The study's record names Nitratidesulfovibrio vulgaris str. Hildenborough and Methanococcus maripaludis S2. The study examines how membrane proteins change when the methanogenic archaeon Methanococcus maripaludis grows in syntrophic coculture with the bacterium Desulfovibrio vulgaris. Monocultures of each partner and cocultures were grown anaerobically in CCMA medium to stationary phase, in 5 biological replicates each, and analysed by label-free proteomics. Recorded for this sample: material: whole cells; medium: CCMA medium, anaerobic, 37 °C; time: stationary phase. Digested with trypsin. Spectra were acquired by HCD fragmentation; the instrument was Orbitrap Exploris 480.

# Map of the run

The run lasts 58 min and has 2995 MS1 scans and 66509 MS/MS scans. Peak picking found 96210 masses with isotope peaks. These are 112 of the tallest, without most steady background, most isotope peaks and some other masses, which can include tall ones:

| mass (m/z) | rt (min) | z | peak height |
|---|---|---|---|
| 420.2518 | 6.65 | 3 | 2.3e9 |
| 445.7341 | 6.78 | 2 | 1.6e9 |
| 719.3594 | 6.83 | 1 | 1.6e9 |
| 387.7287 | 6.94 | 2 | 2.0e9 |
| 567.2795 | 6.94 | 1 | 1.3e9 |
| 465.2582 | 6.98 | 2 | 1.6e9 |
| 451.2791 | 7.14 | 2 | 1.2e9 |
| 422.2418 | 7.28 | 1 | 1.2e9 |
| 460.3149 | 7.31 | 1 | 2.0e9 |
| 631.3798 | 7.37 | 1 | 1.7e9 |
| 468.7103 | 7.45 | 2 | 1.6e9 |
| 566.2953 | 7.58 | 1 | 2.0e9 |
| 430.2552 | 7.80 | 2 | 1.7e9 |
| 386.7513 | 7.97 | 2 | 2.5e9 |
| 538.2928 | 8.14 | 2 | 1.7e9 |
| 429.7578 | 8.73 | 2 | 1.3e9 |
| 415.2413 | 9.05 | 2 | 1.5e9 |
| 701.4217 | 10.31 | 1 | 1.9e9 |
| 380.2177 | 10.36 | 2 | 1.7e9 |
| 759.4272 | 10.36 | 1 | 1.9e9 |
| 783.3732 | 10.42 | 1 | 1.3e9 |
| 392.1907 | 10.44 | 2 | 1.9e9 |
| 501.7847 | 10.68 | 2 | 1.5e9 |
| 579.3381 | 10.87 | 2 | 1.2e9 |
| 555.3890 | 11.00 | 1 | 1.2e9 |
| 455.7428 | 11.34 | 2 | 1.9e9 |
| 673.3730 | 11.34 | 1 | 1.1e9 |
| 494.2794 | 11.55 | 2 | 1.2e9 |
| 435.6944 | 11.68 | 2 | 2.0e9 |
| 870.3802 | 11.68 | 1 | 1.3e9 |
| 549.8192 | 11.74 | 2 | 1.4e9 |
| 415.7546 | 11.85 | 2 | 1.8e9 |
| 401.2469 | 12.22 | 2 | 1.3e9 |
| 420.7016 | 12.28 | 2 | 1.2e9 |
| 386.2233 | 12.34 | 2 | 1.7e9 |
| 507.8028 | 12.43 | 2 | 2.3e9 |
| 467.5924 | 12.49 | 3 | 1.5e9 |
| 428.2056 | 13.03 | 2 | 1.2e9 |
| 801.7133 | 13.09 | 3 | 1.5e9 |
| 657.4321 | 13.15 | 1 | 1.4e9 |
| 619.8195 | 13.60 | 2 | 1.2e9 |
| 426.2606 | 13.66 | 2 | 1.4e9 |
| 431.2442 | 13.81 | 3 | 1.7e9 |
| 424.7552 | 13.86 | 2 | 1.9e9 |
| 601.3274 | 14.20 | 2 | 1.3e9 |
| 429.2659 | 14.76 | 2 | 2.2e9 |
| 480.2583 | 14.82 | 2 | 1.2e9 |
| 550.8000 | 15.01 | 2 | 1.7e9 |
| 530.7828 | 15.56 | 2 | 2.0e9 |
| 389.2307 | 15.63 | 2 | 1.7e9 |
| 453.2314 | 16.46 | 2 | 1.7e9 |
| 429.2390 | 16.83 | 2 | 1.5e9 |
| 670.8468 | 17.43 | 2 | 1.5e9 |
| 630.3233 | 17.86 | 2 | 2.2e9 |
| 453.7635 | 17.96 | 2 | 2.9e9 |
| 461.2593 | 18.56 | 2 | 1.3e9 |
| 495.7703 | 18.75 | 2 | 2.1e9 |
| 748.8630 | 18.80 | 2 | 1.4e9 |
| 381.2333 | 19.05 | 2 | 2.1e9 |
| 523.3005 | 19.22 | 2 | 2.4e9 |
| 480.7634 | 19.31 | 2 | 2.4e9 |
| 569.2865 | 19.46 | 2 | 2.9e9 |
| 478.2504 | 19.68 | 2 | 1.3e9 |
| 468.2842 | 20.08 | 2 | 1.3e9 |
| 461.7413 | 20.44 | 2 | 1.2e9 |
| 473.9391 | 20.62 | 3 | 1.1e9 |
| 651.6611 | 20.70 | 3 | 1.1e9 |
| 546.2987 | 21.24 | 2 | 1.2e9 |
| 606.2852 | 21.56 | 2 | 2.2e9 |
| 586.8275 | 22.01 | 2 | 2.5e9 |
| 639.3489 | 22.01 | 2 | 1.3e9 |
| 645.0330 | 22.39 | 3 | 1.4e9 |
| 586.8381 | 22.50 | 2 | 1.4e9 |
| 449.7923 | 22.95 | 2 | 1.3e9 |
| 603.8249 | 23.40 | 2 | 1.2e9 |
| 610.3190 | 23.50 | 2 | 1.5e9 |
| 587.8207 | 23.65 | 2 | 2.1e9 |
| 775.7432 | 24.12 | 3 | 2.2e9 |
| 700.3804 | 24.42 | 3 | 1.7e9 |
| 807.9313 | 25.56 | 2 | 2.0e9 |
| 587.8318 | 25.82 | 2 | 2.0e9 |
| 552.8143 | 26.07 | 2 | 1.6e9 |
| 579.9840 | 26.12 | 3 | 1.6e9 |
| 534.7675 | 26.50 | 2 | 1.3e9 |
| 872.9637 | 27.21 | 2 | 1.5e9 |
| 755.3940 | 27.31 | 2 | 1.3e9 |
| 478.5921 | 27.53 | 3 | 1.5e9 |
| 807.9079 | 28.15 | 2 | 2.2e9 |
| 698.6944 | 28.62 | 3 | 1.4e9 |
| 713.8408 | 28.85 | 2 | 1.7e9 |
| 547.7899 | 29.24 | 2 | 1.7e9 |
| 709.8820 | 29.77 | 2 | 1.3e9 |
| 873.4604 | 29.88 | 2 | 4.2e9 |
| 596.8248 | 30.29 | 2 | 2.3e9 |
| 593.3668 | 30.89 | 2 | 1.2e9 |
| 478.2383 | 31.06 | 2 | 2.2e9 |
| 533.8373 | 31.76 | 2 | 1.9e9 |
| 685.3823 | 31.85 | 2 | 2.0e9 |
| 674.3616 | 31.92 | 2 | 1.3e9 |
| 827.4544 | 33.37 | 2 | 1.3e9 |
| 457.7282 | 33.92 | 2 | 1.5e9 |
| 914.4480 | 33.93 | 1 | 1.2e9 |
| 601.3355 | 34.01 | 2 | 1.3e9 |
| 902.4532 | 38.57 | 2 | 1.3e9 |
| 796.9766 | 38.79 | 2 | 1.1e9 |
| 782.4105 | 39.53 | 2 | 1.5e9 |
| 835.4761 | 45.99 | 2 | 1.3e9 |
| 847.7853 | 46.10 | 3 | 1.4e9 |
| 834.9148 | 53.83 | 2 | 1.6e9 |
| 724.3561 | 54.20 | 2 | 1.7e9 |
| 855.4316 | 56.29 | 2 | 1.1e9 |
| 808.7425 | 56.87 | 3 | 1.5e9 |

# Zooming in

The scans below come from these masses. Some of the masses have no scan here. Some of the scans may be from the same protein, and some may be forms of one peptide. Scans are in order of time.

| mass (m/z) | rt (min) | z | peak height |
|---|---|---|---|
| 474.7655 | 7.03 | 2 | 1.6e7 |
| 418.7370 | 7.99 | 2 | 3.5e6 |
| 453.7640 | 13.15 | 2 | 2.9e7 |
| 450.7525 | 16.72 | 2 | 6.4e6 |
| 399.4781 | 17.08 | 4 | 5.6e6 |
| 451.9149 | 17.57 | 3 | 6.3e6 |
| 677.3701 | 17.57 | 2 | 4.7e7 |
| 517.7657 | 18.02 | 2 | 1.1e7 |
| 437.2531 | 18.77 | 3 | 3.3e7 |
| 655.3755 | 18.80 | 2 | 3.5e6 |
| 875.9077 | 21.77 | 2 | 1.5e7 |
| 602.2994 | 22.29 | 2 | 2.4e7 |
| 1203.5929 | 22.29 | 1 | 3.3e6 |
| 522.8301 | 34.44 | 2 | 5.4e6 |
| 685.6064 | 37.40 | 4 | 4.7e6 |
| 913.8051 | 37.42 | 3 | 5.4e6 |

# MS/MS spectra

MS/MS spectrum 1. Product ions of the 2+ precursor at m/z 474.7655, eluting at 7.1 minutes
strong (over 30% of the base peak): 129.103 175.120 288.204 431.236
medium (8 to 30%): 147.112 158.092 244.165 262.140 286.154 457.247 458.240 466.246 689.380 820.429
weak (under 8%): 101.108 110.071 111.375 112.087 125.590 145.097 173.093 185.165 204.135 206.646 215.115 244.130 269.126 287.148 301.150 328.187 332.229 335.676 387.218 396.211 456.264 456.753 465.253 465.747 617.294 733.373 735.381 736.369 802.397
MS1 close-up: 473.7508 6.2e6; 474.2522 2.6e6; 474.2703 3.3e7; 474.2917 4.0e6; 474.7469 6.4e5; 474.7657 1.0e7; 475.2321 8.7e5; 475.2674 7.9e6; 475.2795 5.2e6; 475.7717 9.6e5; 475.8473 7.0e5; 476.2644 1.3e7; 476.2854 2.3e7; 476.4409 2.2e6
Marked peaks: 147.112 is y1 +K, 204.135 is y2 +G, 332.229 is y3 +K, 689.380 is y6 +EID, 820.429 is y7 +M, 617.294 is b5, 129.103 is y1-H2O, 101.108 is a1, 466.246 is parent-NH3++
Top candidate: KMEIDKGK
ID confidence: 0.99
From: Conserved archaeal protein (MMP0083, Q6M135, Methanococcus maripaludis)

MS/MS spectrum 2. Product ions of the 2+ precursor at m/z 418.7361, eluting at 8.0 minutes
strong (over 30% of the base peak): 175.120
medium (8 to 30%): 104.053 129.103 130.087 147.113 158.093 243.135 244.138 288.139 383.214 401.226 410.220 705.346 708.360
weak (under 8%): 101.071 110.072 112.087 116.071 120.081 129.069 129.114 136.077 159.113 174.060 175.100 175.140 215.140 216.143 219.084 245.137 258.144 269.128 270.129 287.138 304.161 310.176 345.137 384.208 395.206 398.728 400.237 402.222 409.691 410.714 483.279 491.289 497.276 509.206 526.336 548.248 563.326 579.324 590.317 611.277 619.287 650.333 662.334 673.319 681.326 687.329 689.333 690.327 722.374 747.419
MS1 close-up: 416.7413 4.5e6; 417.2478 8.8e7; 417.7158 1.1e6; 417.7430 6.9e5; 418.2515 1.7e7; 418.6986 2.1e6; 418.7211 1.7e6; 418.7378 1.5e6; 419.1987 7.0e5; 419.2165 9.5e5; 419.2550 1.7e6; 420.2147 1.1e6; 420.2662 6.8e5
Marked peaks: none made
Top candidate: unknown

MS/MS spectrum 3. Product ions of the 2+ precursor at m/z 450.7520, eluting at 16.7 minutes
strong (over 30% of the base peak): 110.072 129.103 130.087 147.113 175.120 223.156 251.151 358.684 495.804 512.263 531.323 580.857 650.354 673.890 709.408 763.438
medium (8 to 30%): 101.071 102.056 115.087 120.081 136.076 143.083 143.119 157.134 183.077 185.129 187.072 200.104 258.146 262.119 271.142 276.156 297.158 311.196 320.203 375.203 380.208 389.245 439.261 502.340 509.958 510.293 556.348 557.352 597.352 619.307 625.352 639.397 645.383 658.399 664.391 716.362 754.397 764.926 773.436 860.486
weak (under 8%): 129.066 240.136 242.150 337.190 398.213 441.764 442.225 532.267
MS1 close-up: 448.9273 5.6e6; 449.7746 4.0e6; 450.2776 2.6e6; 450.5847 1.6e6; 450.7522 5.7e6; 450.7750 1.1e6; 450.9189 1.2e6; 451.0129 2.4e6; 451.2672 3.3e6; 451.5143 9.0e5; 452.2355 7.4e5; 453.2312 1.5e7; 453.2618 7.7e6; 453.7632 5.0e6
Marked peaks: 147.113 is y1 +K, 276.156 is y2 +E, 389.245 is y3 +L, 650.354 is y5 +FN, 763.438 is y6 +I, 251.151 is b2 +HI, 512.263 is b4 +FN, 625.352 is b5 +L, 754.397 is b6 +E, 129.103 is y1-H2O, 130.087 is y1-NH3, 258.146 is y2-H2O, 380.208 is b3-H2O, 223.156 is a2, 597.352 is a5, 375.203 is int(IFN), 102.056 is E immonium, 110.072 is H immonium, 120.081 is F immonium
Top candidate: HIFNLEK
ID confidence: 0.99
From: Conserved archaeal protein (MMP0083, Q6M135, Methanococcus maripaludis)

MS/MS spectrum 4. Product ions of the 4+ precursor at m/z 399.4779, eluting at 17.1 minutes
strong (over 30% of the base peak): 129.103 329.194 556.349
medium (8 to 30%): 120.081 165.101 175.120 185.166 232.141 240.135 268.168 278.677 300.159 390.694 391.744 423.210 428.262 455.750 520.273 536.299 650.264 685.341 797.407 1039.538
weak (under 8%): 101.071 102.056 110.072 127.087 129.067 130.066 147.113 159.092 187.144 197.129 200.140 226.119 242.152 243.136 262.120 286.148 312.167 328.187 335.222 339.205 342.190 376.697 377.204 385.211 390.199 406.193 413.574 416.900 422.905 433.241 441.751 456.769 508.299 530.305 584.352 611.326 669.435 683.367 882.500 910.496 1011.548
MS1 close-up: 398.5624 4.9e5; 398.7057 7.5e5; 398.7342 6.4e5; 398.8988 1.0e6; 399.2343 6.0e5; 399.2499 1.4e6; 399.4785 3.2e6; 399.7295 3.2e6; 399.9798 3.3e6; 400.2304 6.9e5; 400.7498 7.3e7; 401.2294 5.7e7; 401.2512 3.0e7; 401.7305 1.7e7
Marked peaks: 175.120 is y1 +R, 232.141 is y2 +G, 329.194 is y3 +P, 165.101 is y3++, 428.262 is y4 +V, 556.349 is y5 +K, 278.677 is y5++, 456.769 is y8++ +NLE, 530.305 is y9++ +F, 286.148 is b2 +ER, 423.210 is b3 +H, 536.299 is b4 +I, 683.367 is b5 +F, 342.190 is b5++, 797.407 is b6 +N, 910.496 is b7 +L, 455.750 is b7++, 1039.538 is b8 +E, 520.273 is b8++, 422.905 is b10+++ +KV, 312.167 is y3-NH3, 390.199 is b6-H2O++, 390.694 is b6-NH3++, 102.056 is a1, 508.299 is a4, 882.500 is a7, 1011.548 is a8, 197.129 is int(VP), 243.136 is int(LE), 262.120 is int(FN), 110.072 is H immonium, 120.081 is F immonium
Top candidate: ERHIFNLEKVPGR
ID confidence: 0.98
From: Conserved archaeal protein (MMP0083, Q6M135, Methanococcus maripaludis)

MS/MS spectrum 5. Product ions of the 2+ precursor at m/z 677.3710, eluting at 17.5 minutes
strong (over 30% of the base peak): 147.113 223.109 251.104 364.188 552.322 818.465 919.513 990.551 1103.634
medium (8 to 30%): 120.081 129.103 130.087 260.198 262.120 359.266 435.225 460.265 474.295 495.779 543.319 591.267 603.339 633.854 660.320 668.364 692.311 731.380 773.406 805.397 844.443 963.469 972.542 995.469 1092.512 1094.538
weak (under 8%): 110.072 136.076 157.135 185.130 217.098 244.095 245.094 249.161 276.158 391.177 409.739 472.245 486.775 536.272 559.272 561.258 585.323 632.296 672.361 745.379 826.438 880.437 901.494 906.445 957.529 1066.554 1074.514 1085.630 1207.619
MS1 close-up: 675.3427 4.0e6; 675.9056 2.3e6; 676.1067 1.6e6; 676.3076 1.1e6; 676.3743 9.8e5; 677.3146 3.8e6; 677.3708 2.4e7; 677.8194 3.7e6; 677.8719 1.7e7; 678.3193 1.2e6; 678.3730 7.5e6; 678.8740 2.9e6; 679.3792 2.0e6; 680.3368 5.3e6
Marked peaks: 147.113 is y1 +K, 260.198 is y2 +L, 359.266 is y3 +V, 474.295 is y4 +D, 603.339 is y5 +E, 818.465 is y7 +SK, 409.739 is y7++, 919.513 is y8 +T, 460.265 is y8++, 990.551 is y9 +A, 495.779 is y9++, 1103.634 is y10 +L, 552.322 is y10++, 633.854 is y11++ +Y, 251.104 is b2 +SY, 364.188 is b3 +L, 435.225 is b4 +A, 536.272 is b5 +T, 880.437 is b8 +SKE, 995.469 is b9 +D, 1094.538 is b10 +V, 1207.619 is b11 +L, 129.103 is y1-H2O, 130.087 is y1-NH3, 585.323 is y5-H2O, 901.494 is y8-H2O, 972.542 is y9-H2O, 486.775 is y9-H2O++, 1085.630 is y10-H2O, 543.319 is y10-H2O++, 223.109 is a2, 668.364 is parent-H2O++, 157.135 is int(LA-CO), 185.130 is int(LA), 472.245 is int(KEDV), 136.076 is Y immonium
Top candidate: SYLATSKEDVLK
ID confidence: 0.99
From: Conserved archaeal protein (MMP0083, Q6M135, Methanococcus maripaludis)
Apparently also in the isolation window: FNEGTLTAEDEK (2+), giving 262.120 is b2, 276.158 is y2, 591.267 is y5, 692.311 is y6, 805.397 is y7, 906.445 is y8, 963.469 is y9, 1092.512 is y10

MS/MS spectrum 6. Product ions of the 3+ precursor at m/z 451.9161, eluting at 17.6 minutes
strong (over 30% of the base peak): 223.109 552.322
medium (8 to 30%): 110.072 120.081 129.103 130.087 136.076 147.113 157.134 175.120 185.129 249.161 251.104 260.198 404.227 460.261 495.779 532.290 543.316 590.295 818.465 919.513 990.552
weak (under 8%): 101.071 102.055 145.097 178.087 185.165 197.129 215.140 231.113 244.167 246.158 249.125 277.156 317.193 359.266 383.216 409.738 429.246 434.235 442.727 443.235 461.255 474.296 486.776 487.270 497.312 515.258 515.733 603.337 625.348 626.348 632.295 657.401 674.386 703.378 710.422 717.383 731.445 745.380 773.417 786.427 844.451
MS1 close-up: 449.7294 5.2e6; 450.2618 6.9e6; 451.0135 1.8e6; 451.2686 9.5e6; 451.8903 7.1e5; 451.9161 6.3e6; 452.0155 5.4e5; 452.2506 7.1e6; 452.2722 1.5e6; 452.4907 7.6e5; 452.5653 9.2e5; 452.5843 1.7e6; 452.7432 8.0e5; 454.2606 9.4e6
Same neutral mass as scan 5, in a different charge state and at about the same time. Recurring here: that scan's y5, y7, y7++, y8, y8++, y9, y9++ and y10++.
Marked peaks: 147.113 is y1 +K, 260.198 is y2 +L, 359.266 is y3 +V, 474.296 is y4 +D, 603.337 is y5 +E, 818.465 is y7 +SK, 409.738 is y7++, 919.513 is y8 +T, 460.261 is y8++, 990.552 is y9 +A, 495.779 is y9++, 552.322 is y10++ +L, 251.104 is b2 +SY, 129.103 is y1-H2O, 130.087 is y1-NH3, 486.776 is y9-H2O++, 487.270 is y9-NH3++, 543.316 is y10-H2O++, 223.109 is a2, 157.134 is int(LA-CO), 185.129 is int(LA), 249.161 is int(YL-CO), 277.156 is int(YL), 102.055 is E immonium, 136.076 is Y immonium
Top candidate: SYLATSKEDVLK
ID confidence: 0.99
From: Conserved archaeal protein (MMP0083, Q6M135, Methanococcus maripaludis)

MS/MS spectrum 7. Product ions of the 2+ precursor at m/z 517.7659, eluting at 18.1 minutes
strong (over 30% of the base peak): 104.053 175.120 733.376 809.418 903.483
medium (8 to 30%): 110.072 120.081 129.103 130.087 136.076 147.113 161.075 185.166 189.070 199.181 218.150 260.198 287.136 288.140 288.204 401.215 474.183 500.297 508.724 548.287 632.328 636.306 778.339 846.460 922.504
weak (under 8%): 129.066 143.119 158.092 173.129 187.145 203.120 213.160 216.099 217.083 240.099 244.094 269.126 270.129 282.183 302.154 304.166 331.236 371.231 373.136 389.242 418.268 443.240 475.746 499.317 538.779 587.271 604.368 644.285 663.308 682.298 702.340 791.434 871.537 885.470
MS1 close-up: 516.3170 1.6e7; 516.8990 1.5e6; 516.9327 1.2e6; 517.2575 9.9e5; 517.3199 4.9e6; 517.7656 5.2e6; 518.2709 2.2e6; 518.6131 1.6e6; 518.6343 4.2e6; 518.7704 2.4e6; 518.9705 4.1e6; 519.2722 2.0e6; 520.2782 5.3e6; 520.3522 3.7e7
Marked peaks: 147.113 is y1 +K, 260.198 is y2 +I, 389.242 is y3 +E, 632.328 is y5 +NE, 733.376 is y6 +T, 846.460 is y7 +L, 903.483 is y8 +G, 189.070 is b2 +MG, 302.154 is b3 +L, 129.103 is y1-H2O, 130.087 is y1-NH3, 371.231 is y3-H2O, 885.470 is y8-H2O, 443.240 is y8-H2O++, 161.075 is a2, 216.099 is int(TN), 244.094 is int(NE), 373.136 is int(NEE), 474.183 is int(TNEE), 104.053 is M immonium
Top candidate: MGLTNEEIK
ID confidence: 0.99
From: Uncharacterized protein (MMP0448, Q6M025, Methanococcus maripaludis)

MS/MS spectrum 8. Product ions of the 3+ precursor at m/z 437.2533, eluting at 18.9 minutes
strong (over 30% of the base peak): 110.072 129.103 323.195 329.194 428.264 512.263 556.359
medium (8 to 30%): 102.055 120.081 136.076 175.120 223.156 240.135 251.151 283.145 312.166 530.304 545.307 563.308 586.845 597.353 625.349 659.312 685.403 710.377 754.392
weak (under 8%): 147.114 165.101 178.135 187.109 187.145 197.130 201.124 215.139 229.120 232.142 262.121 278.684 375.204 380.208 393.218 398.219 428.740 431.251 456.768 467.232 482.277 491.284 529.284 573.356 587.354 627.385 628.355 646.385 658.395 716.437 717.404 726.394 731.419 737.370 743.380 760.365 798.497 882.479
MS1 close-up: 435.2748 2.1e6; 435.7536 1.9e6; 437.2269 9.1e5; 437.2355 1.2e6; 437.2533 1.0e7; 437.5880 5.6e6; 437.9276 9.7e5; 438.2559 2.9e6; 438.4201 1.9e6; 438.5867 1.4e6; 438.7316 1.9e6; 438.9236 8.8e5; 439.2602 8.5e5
Relative to scan 4, this peptide measures about 285.14 Da lighter. The peaks in common include scan 4's y2, y3, y3++, y4, y5, y5++, y8++ and y9++. Moved by the same mass: that scan's b4 to 251.151 (b2 here), b5 to 398.219 (b3 here), b6 to 512.263 (b4 here), b7 to 625.349 (b5 here), b8 to 754.392 (b6 here).
Marked peaks: 175.120 is y1 +R, 232.142 is y2 +G, 329.194 is y3 +P, 165.101 is y3++, 428.264 is y4 +V, 556.359 is y5 +K, 278.684 is y5++, 685.403 is y6 +E, 456.768 is y8++ +NL, 530.304 is y9++ +F, 586.845 is y10++ +I, 251.151 is b2 +HI, 398.219 is b3 +F, 512.263 is b4 +N, 625.349 is b5 +L, 754.392 is b6 +E, 882.479 is b7 +K, 491.284 is b8++ +V, 312.166 is y3-NH3, 380.208 is b3-H2O, 737.370 is b6-NH3, 482.277 is b8-H2O++, 223.156 is a2, 597.353 is a5, 726.394 is a6, 431.251 is parent-H2O+++, 197.130 is int(VP), 262.121 is int(FN), 375.204 is int(IFN), 102.055 is E immonium, 110.072 is H immonium, 120.081 is F immonium
Top candidate: HIFNLEKVPGR
ID confidence: 0.99
From: Conserved archaeal protein (MMP0083, Q6M135, Methanococcus maripaludis)

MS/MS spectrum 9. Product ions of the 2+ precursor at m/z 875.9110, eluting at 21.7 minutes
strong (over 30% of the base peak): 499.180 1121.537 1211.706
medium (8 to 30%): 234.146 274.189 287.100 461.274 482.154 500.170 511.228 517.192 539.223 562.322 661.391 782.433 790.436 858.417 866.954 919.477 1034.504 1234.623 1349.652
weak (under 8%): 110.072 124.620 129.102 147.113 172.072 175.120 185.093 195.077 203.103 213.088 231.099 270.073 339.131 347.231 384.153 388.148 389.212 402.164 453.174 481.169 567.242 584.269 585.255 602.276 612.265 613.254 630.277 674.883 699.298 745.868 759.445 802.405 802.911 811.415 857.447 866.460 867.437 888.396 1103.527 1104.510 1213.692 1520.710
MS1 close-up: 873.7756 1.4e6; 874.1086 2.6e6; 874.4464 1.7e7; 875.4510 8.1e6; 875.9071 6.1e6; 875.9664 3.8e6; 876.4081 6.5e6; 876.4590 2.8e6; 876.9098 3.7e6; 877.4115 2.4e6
Marked peaks: 147.113 is y1 +K, 234.146 is y2 +S, 347.231 is y3 +L, 461.274 is y4 +N, 562.322 is y5 +T, 661.391 is y6 +V, 790.436 is y7 +E, 919.477 is y8 +E, 1034.504 is y9 +D, 1121.537 is y10 +S, 1234.623 is y11 +I, 1349.652 is y12 +D, 1520.710 is y14 +GN, 231.099 is b2 +ET, 402.164 is b4 +GN, 517.192 is b5 +D, 630.277 is b6 +I, 129.102 is y1-H2O, 1103.527 is y10-H2O, 1104.510 is y10-NH3, 213.088 is b2-H2O, 384.153 is b4-H2O, 499.180 is b5-H2O, 500.170 is b5-NH3, 612.265 is b6-H2O, 613.254 is b6-NH3, 699.298 is b7-H2O, 203.103 is a2, 172.072 is int(GN), 287.100 is int(GND), 388.148 is int(TGND)
Top candidate: ETGNDISDEEVTNLSK
ID confidence: 0.99
From: Uncharacterized protein (MMP0448, Q6M025, Methanococcus maripaludis)

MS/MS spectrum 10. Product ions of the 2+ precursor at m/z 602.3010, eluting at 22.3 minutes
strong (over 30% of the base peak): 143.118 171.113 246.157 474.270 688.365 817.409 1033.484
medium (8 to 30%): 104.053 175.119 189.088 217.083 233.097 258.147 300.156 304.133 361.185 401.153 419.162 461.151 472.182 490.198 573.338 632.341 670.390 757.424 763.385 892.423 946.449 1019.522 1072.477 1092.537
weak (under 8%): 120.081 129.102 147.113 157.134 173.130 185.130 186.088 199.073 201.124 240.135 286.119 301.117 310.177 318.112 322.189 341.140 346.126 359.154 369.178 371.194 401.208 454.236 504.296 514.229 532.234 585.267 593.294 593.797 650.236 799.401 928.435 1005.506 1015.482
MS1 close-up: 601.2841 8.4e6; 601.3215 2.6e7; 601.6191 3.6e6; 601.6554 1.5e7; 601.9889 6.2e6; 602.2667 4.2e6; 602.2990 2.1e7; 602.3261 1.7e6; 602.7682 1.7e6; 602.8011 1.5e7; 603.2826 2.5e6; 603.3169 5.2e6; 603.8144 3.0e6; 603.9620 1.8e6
Marked peaks: 175.119 is y1 +R, 246.157 is y2 +A, 361.185 is y3 +D, 474.270 is y4 +I, 573.338 is y5 +V, 688.365 is y6 +D, 817.409 is y7 +E, 946.449 is y8 +E, 1033.484 is y9 +S, 171.113 is b2 +GI, 258.147 is b3 +S, 799.401 is y7-H2O, 928.435 is y8-H2O, 1015.482 is y9-H2O, 240.135 is b3-H2O, 369.178 is b4-H2O, 143.118 is a2, 593.294 is parent-H2O++, 173.130 is int(IS-CO), 189.088 is int(SE-CO), 199.073 is int(SE-H2O), 201.124 is int(IS), 217.083 is int(SE), 300.156 is int(IDA), 346.126 is int(SEE), 461.151 is int(SEED), 593.797 is parent-H2O++ isotope
Top candidate: GISEEDVIDAR
ID confidence: 0.99
From: Uncharacterized protein (MMP0448, Q6M025, Methanococcus maripaludis)

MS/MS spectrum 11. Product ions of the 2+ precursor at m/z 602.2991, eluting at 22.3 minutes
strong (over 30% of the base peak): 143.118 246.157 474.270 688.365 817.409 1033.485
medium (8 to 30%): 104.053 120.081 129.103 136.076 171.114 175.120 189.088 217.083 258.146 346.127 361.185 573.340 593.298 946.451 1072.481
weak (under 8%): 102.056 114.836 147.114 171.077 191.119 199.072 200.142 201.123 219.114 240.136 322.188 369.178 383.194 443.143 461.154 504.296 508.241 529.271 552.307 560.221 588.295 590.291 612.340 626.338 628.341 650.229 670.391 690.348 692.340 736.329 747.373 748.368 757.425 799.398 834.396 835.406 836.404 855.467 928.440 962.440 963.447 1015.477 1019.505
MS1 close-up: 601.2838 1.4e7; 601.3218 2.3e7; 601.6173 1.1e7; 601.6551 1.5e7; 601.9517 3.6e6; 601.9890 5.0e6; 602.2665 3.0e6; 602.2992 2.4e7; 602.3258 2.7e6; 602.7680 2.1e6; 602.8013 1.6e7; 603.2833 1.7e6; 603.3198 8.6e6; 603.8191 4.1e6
The same precursor as scan 10 and at about the same time. The peaks in common include that scan's y2, y3, y4, y5, y6, y7, y8 and y9.
Marked peaks: 175.120 is y1 +R, 246.157 is y2 +A, 361.185 is y3 +D, 474.270 is y4 +I, 573.340 is y5 +V, 688.365 is y6 +D, 817.409 is y7 +E, 946.451 is y8 +E, 1033.485 is y9 +S, 171.114 is b2 +GI, 258.146 is b3 +S, 799.398 is y7-H2O, 928.440 is y8-H2O, 1015.477 is y9-H2O, 508.241 is y9-H2O++, 240.136 is b3-H2O, 369.178 is b4-H2O, 143.118 is a2, 593.298 is parent-H2O++, 189.088 is int(SE-CO), 199.072 is int(SE-H2O), 201.123 is int(IS), 217.083 is int(SE), 346.127 is int(SEE), 461.154 is int(SEED), 102.056 is E immonium
Top candidate: GISEEDVIDAR
ID confidence: 0.99
From: Uncharacterized protein (MMP0448, Q6M025, Methanococcus maripaludis)

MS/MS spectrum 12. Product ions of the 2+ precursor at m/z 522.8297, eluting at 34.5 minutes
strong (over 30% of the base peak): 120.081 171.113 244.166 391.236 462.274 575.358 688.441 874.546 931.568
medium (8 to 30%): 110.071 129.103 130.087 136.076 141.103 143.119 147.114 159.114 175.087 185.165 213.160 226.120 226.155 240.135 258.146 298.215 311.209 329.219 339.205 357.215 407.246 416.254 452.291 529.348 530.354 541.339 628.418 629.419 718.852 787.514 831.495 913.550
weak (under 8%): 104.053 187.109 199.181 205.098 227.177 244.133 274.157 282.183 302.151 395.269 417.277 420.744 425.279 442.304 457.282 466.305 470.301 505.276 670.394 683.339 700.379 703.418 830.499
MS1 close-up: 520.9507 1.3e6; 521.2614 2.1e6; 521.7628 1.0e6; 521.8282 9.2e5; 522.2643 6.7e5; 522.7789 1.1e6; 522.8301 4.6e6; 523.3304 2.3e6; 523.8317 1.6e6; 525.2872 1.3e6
Marked peaks: 147.114 is y1 +K, 244.166 is y2 +P, 391.236 is y3 +F, 462.274 is y4 +A, 575.358 is y5 +L, 688.441 is y6 +L, 787.514 is y7 +V, 874.546 is y8 +S, 931.568 is y9 +G, 171.113 is b2 +LG, 258.146 is b3 +S, 357.215 is b4 +V, 470.301 is b5 +L, 129.103 is y1-H2O, 130.087 is y1-NH3, 226.155 is y2-H2O, 913.550 is y9-H2O, 457.282 is y9-H2O++, 240.135 is b3-H2O, 339.205 is b4-H2O, 452.291 is b5-H2O, 143.119 is a2, 329.219 is a4, 442.304 is a5, 159.114 is int(SV-CO), 185.165 is int(VL-CO), 187.109 is int(SV), 199.181 is int(LL-CO), 213.160 is int(VL), 226.120 is int(GSV-H2O), 227.177 is int(LL), 244.133 is int(GSV), 298.215 is int(LLA), 120.081 is F immonium
Top candidate: LGSVLLAFPK
ID confidence: 0.99
From: Tetratricopeptide TPR_2 repeat protein (DVU_3007, Q726U9, Nitratidesulfovibrio vulgaris)

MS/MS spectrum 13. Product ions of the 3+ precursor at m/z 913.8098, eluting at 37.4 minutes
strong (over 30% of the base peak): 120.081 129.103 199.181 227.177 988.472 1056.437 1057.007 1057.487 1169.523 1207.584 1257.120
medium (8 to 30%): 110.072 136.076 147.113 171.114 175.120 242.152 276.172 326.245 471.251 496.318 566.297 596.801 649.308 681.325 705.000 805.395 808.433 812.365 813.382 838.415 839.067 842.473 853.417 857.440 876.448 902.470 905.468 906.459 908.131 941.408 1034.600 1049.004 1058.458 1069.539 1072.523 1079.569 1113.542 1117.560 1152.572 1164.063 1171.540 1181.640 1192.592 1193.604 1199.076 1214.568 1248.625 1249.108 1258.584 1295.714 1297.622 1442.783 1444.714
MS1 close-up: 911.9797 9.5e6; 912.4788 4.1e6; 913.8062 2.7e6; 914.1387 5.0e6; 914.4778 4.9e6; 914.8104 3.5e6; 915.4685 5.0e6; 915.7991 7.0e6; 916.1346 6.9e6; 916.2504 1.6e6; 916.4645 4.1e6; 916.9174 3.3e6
Marked peaks: 175.120 is y1 +R, 566.297 is y4 +EYV, 681.325 is y5 +D, 812.365 is y6 +M, 941.408 is y7 +E, 1056.437 is y8 +D, 1169.523 is y9 +I, 1297.622 is y10 +K, 649.308 is y10++, 988.472 is y16++, 1057.007 is y17++ +H, 1113.542 is y18++ +I, 1164.063 is y19++ +T, 1207.584 is y20++ +S, 805.395 is y20+++, 1257.120 is y21++ +V, 838.415 is y21+++, 227.177 is b2 +LI, 326.245 is b3 +V, 1034.600 is b10, 1295.714 is b12 +FN, 1442.783 is b13 +F, 1199.076 is y20-NH3++, 496.318 is b5-H2O, 199.181 is a2, 908.131 is parent-NH3+++, 276.172 is int(FK), 110.072 is H immonium, 120.081 is F immonium, 136.076 is Y immonium
Top candidate: LIVSTIHGNVFNFKIDEMDEYVR
ID confidence: 0.99
From: Conserved archaeal protein (MMP0083, Q6M135, Methanococcus maripaludis)

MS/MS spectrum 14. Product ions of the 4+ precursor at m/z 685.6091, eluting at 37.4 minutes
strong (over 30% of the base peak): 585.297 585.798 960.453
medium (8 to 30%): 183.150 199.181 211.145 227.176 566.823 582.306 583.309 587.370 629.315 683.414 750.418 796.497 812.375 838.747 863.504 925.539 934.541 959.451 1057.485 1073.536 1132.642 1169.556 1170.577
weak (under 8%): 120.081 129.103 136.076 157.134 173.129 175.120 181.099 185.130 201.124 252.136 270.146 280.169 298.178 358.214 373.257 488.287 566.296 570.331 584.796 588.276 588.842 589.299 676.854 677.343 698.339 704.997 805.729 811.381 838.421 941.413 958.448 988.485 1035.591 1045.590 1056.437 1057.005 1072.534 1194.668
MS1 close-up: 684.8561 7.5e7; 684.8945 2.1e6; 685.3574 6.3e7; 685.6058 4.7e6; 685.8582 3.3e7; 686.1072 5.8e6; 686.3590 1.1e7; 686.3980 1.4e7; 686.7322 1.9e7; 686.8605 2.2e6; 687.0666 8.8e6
Same neutral mass as scan 13, at another charge and at about the same time. Recurring here: that scan's y1, y4, y6, y7, y8, y16++, y17++ and y21+++.
Marked peaks: 175.120 is y1 +R, 566.296 is y4 +EYV, 812.375 is y6 +MD, 941.413 is y7 +E, 1056.437 is y8 +D, 988.485 is y16++, 1057.005 is y17++ +H, 704.997 is y17+++, 838.421 is y21+++, 227.176 is b2 +LI, 199.181 is a2, 120.081 is F immonium, 136.076 is Y immonium
Top candidate: LIVSTIHGNVFNFKIDEMDEYVR
ID confidence: 0.90
From: Conserved archaeal protein (MMP0083, Q6M135, Methanococcus maripaludis)
Apparently also in the isolation window: KVQDVLIEPTAIYVDVVR (3+), giving 373.257 is y3, 488.287 is y4, 570.331 is b5, 683.414 is b6, 750.418 is y6, 796.497 is b7, 863.504 is y7, 925.539 is b8, 934.541 is y8, 1035.591 is y9, 1132.642 is y10

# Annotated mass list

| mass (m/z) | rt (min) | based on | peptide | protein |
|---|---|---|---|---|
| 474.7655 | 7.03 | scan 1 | KMEIDKGK | Conserved archaeal protein (Q6M135) |
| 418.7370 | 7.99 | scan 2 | unknown | - |
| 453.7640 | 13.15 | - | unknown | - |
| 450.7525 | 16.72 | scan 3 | HIFNLEK | Conserved archaeal protein (Q6M135) |
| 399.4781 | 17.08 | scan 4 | ERHIFNLEKVPGR | Conserved archaeal protein (Q6M135) |
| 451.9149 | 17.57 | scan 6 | SYLATSKEDVLK | Conserved archaeal protein (Q6M135) |
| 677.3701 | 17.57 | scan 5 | SYLATSKEDVLK | Conserved archaeal protein (Q6M135) |
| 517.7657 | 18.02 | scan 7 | MGLTNEEIK | Uncharacterized protein (Q6M025) |
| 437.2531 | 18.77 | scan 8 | HIFNLEKVPGR | Conserved archaeal protein (Q6M135) |
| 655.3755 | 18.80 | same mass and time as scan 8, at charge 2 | HIFNLEKVPGR | Conserved archaeal protein (Q6M135) |
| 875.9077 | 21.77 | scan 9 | ETGNDISDEEVTNLSK | Uncharacterized protein (Q6M025) |
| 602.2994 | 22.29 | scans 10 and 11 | GISEEDVIDAR | Uncharacterized protein (Q6M025) |
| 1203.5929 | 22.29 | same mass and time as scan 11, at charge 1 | GISEEDVIDAR | Uncharacterized protein (Q6M025) |
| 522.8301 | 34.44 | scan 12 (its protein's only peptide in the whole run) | LGSVLLAFPK | Tetratricopeptide TPR_2 repeat protein (Q726U9) (rests on one peptide) |
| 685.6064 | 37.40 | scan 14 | LIVSTIHGNVFNFKIDEMDEYVR | Conserved archaeal protein (Q6M135) |
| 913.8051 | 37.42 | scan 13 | LIVSTIHGNVFNFKIDEMDEYVR | Conserved archaeal protein (Q6M135) |

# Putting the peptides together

- Scans 1, 3, 4, 5, 6, 8, 13 and 14: 6 peptides of Conserved archaeal protein (MMP0083, Q6M135, Methanococcus maripaludis). These scans cover residues 87-99, 151-162 and 253-283 of its 359 residues.
- Scans 7, 9, 10 and 11: 3 peptides of Uncharacterized protein (MMP0448, Q6M025, Methanococcus maripaludis). These scans cover residues 31-39 and 45-71 of its 94 residues.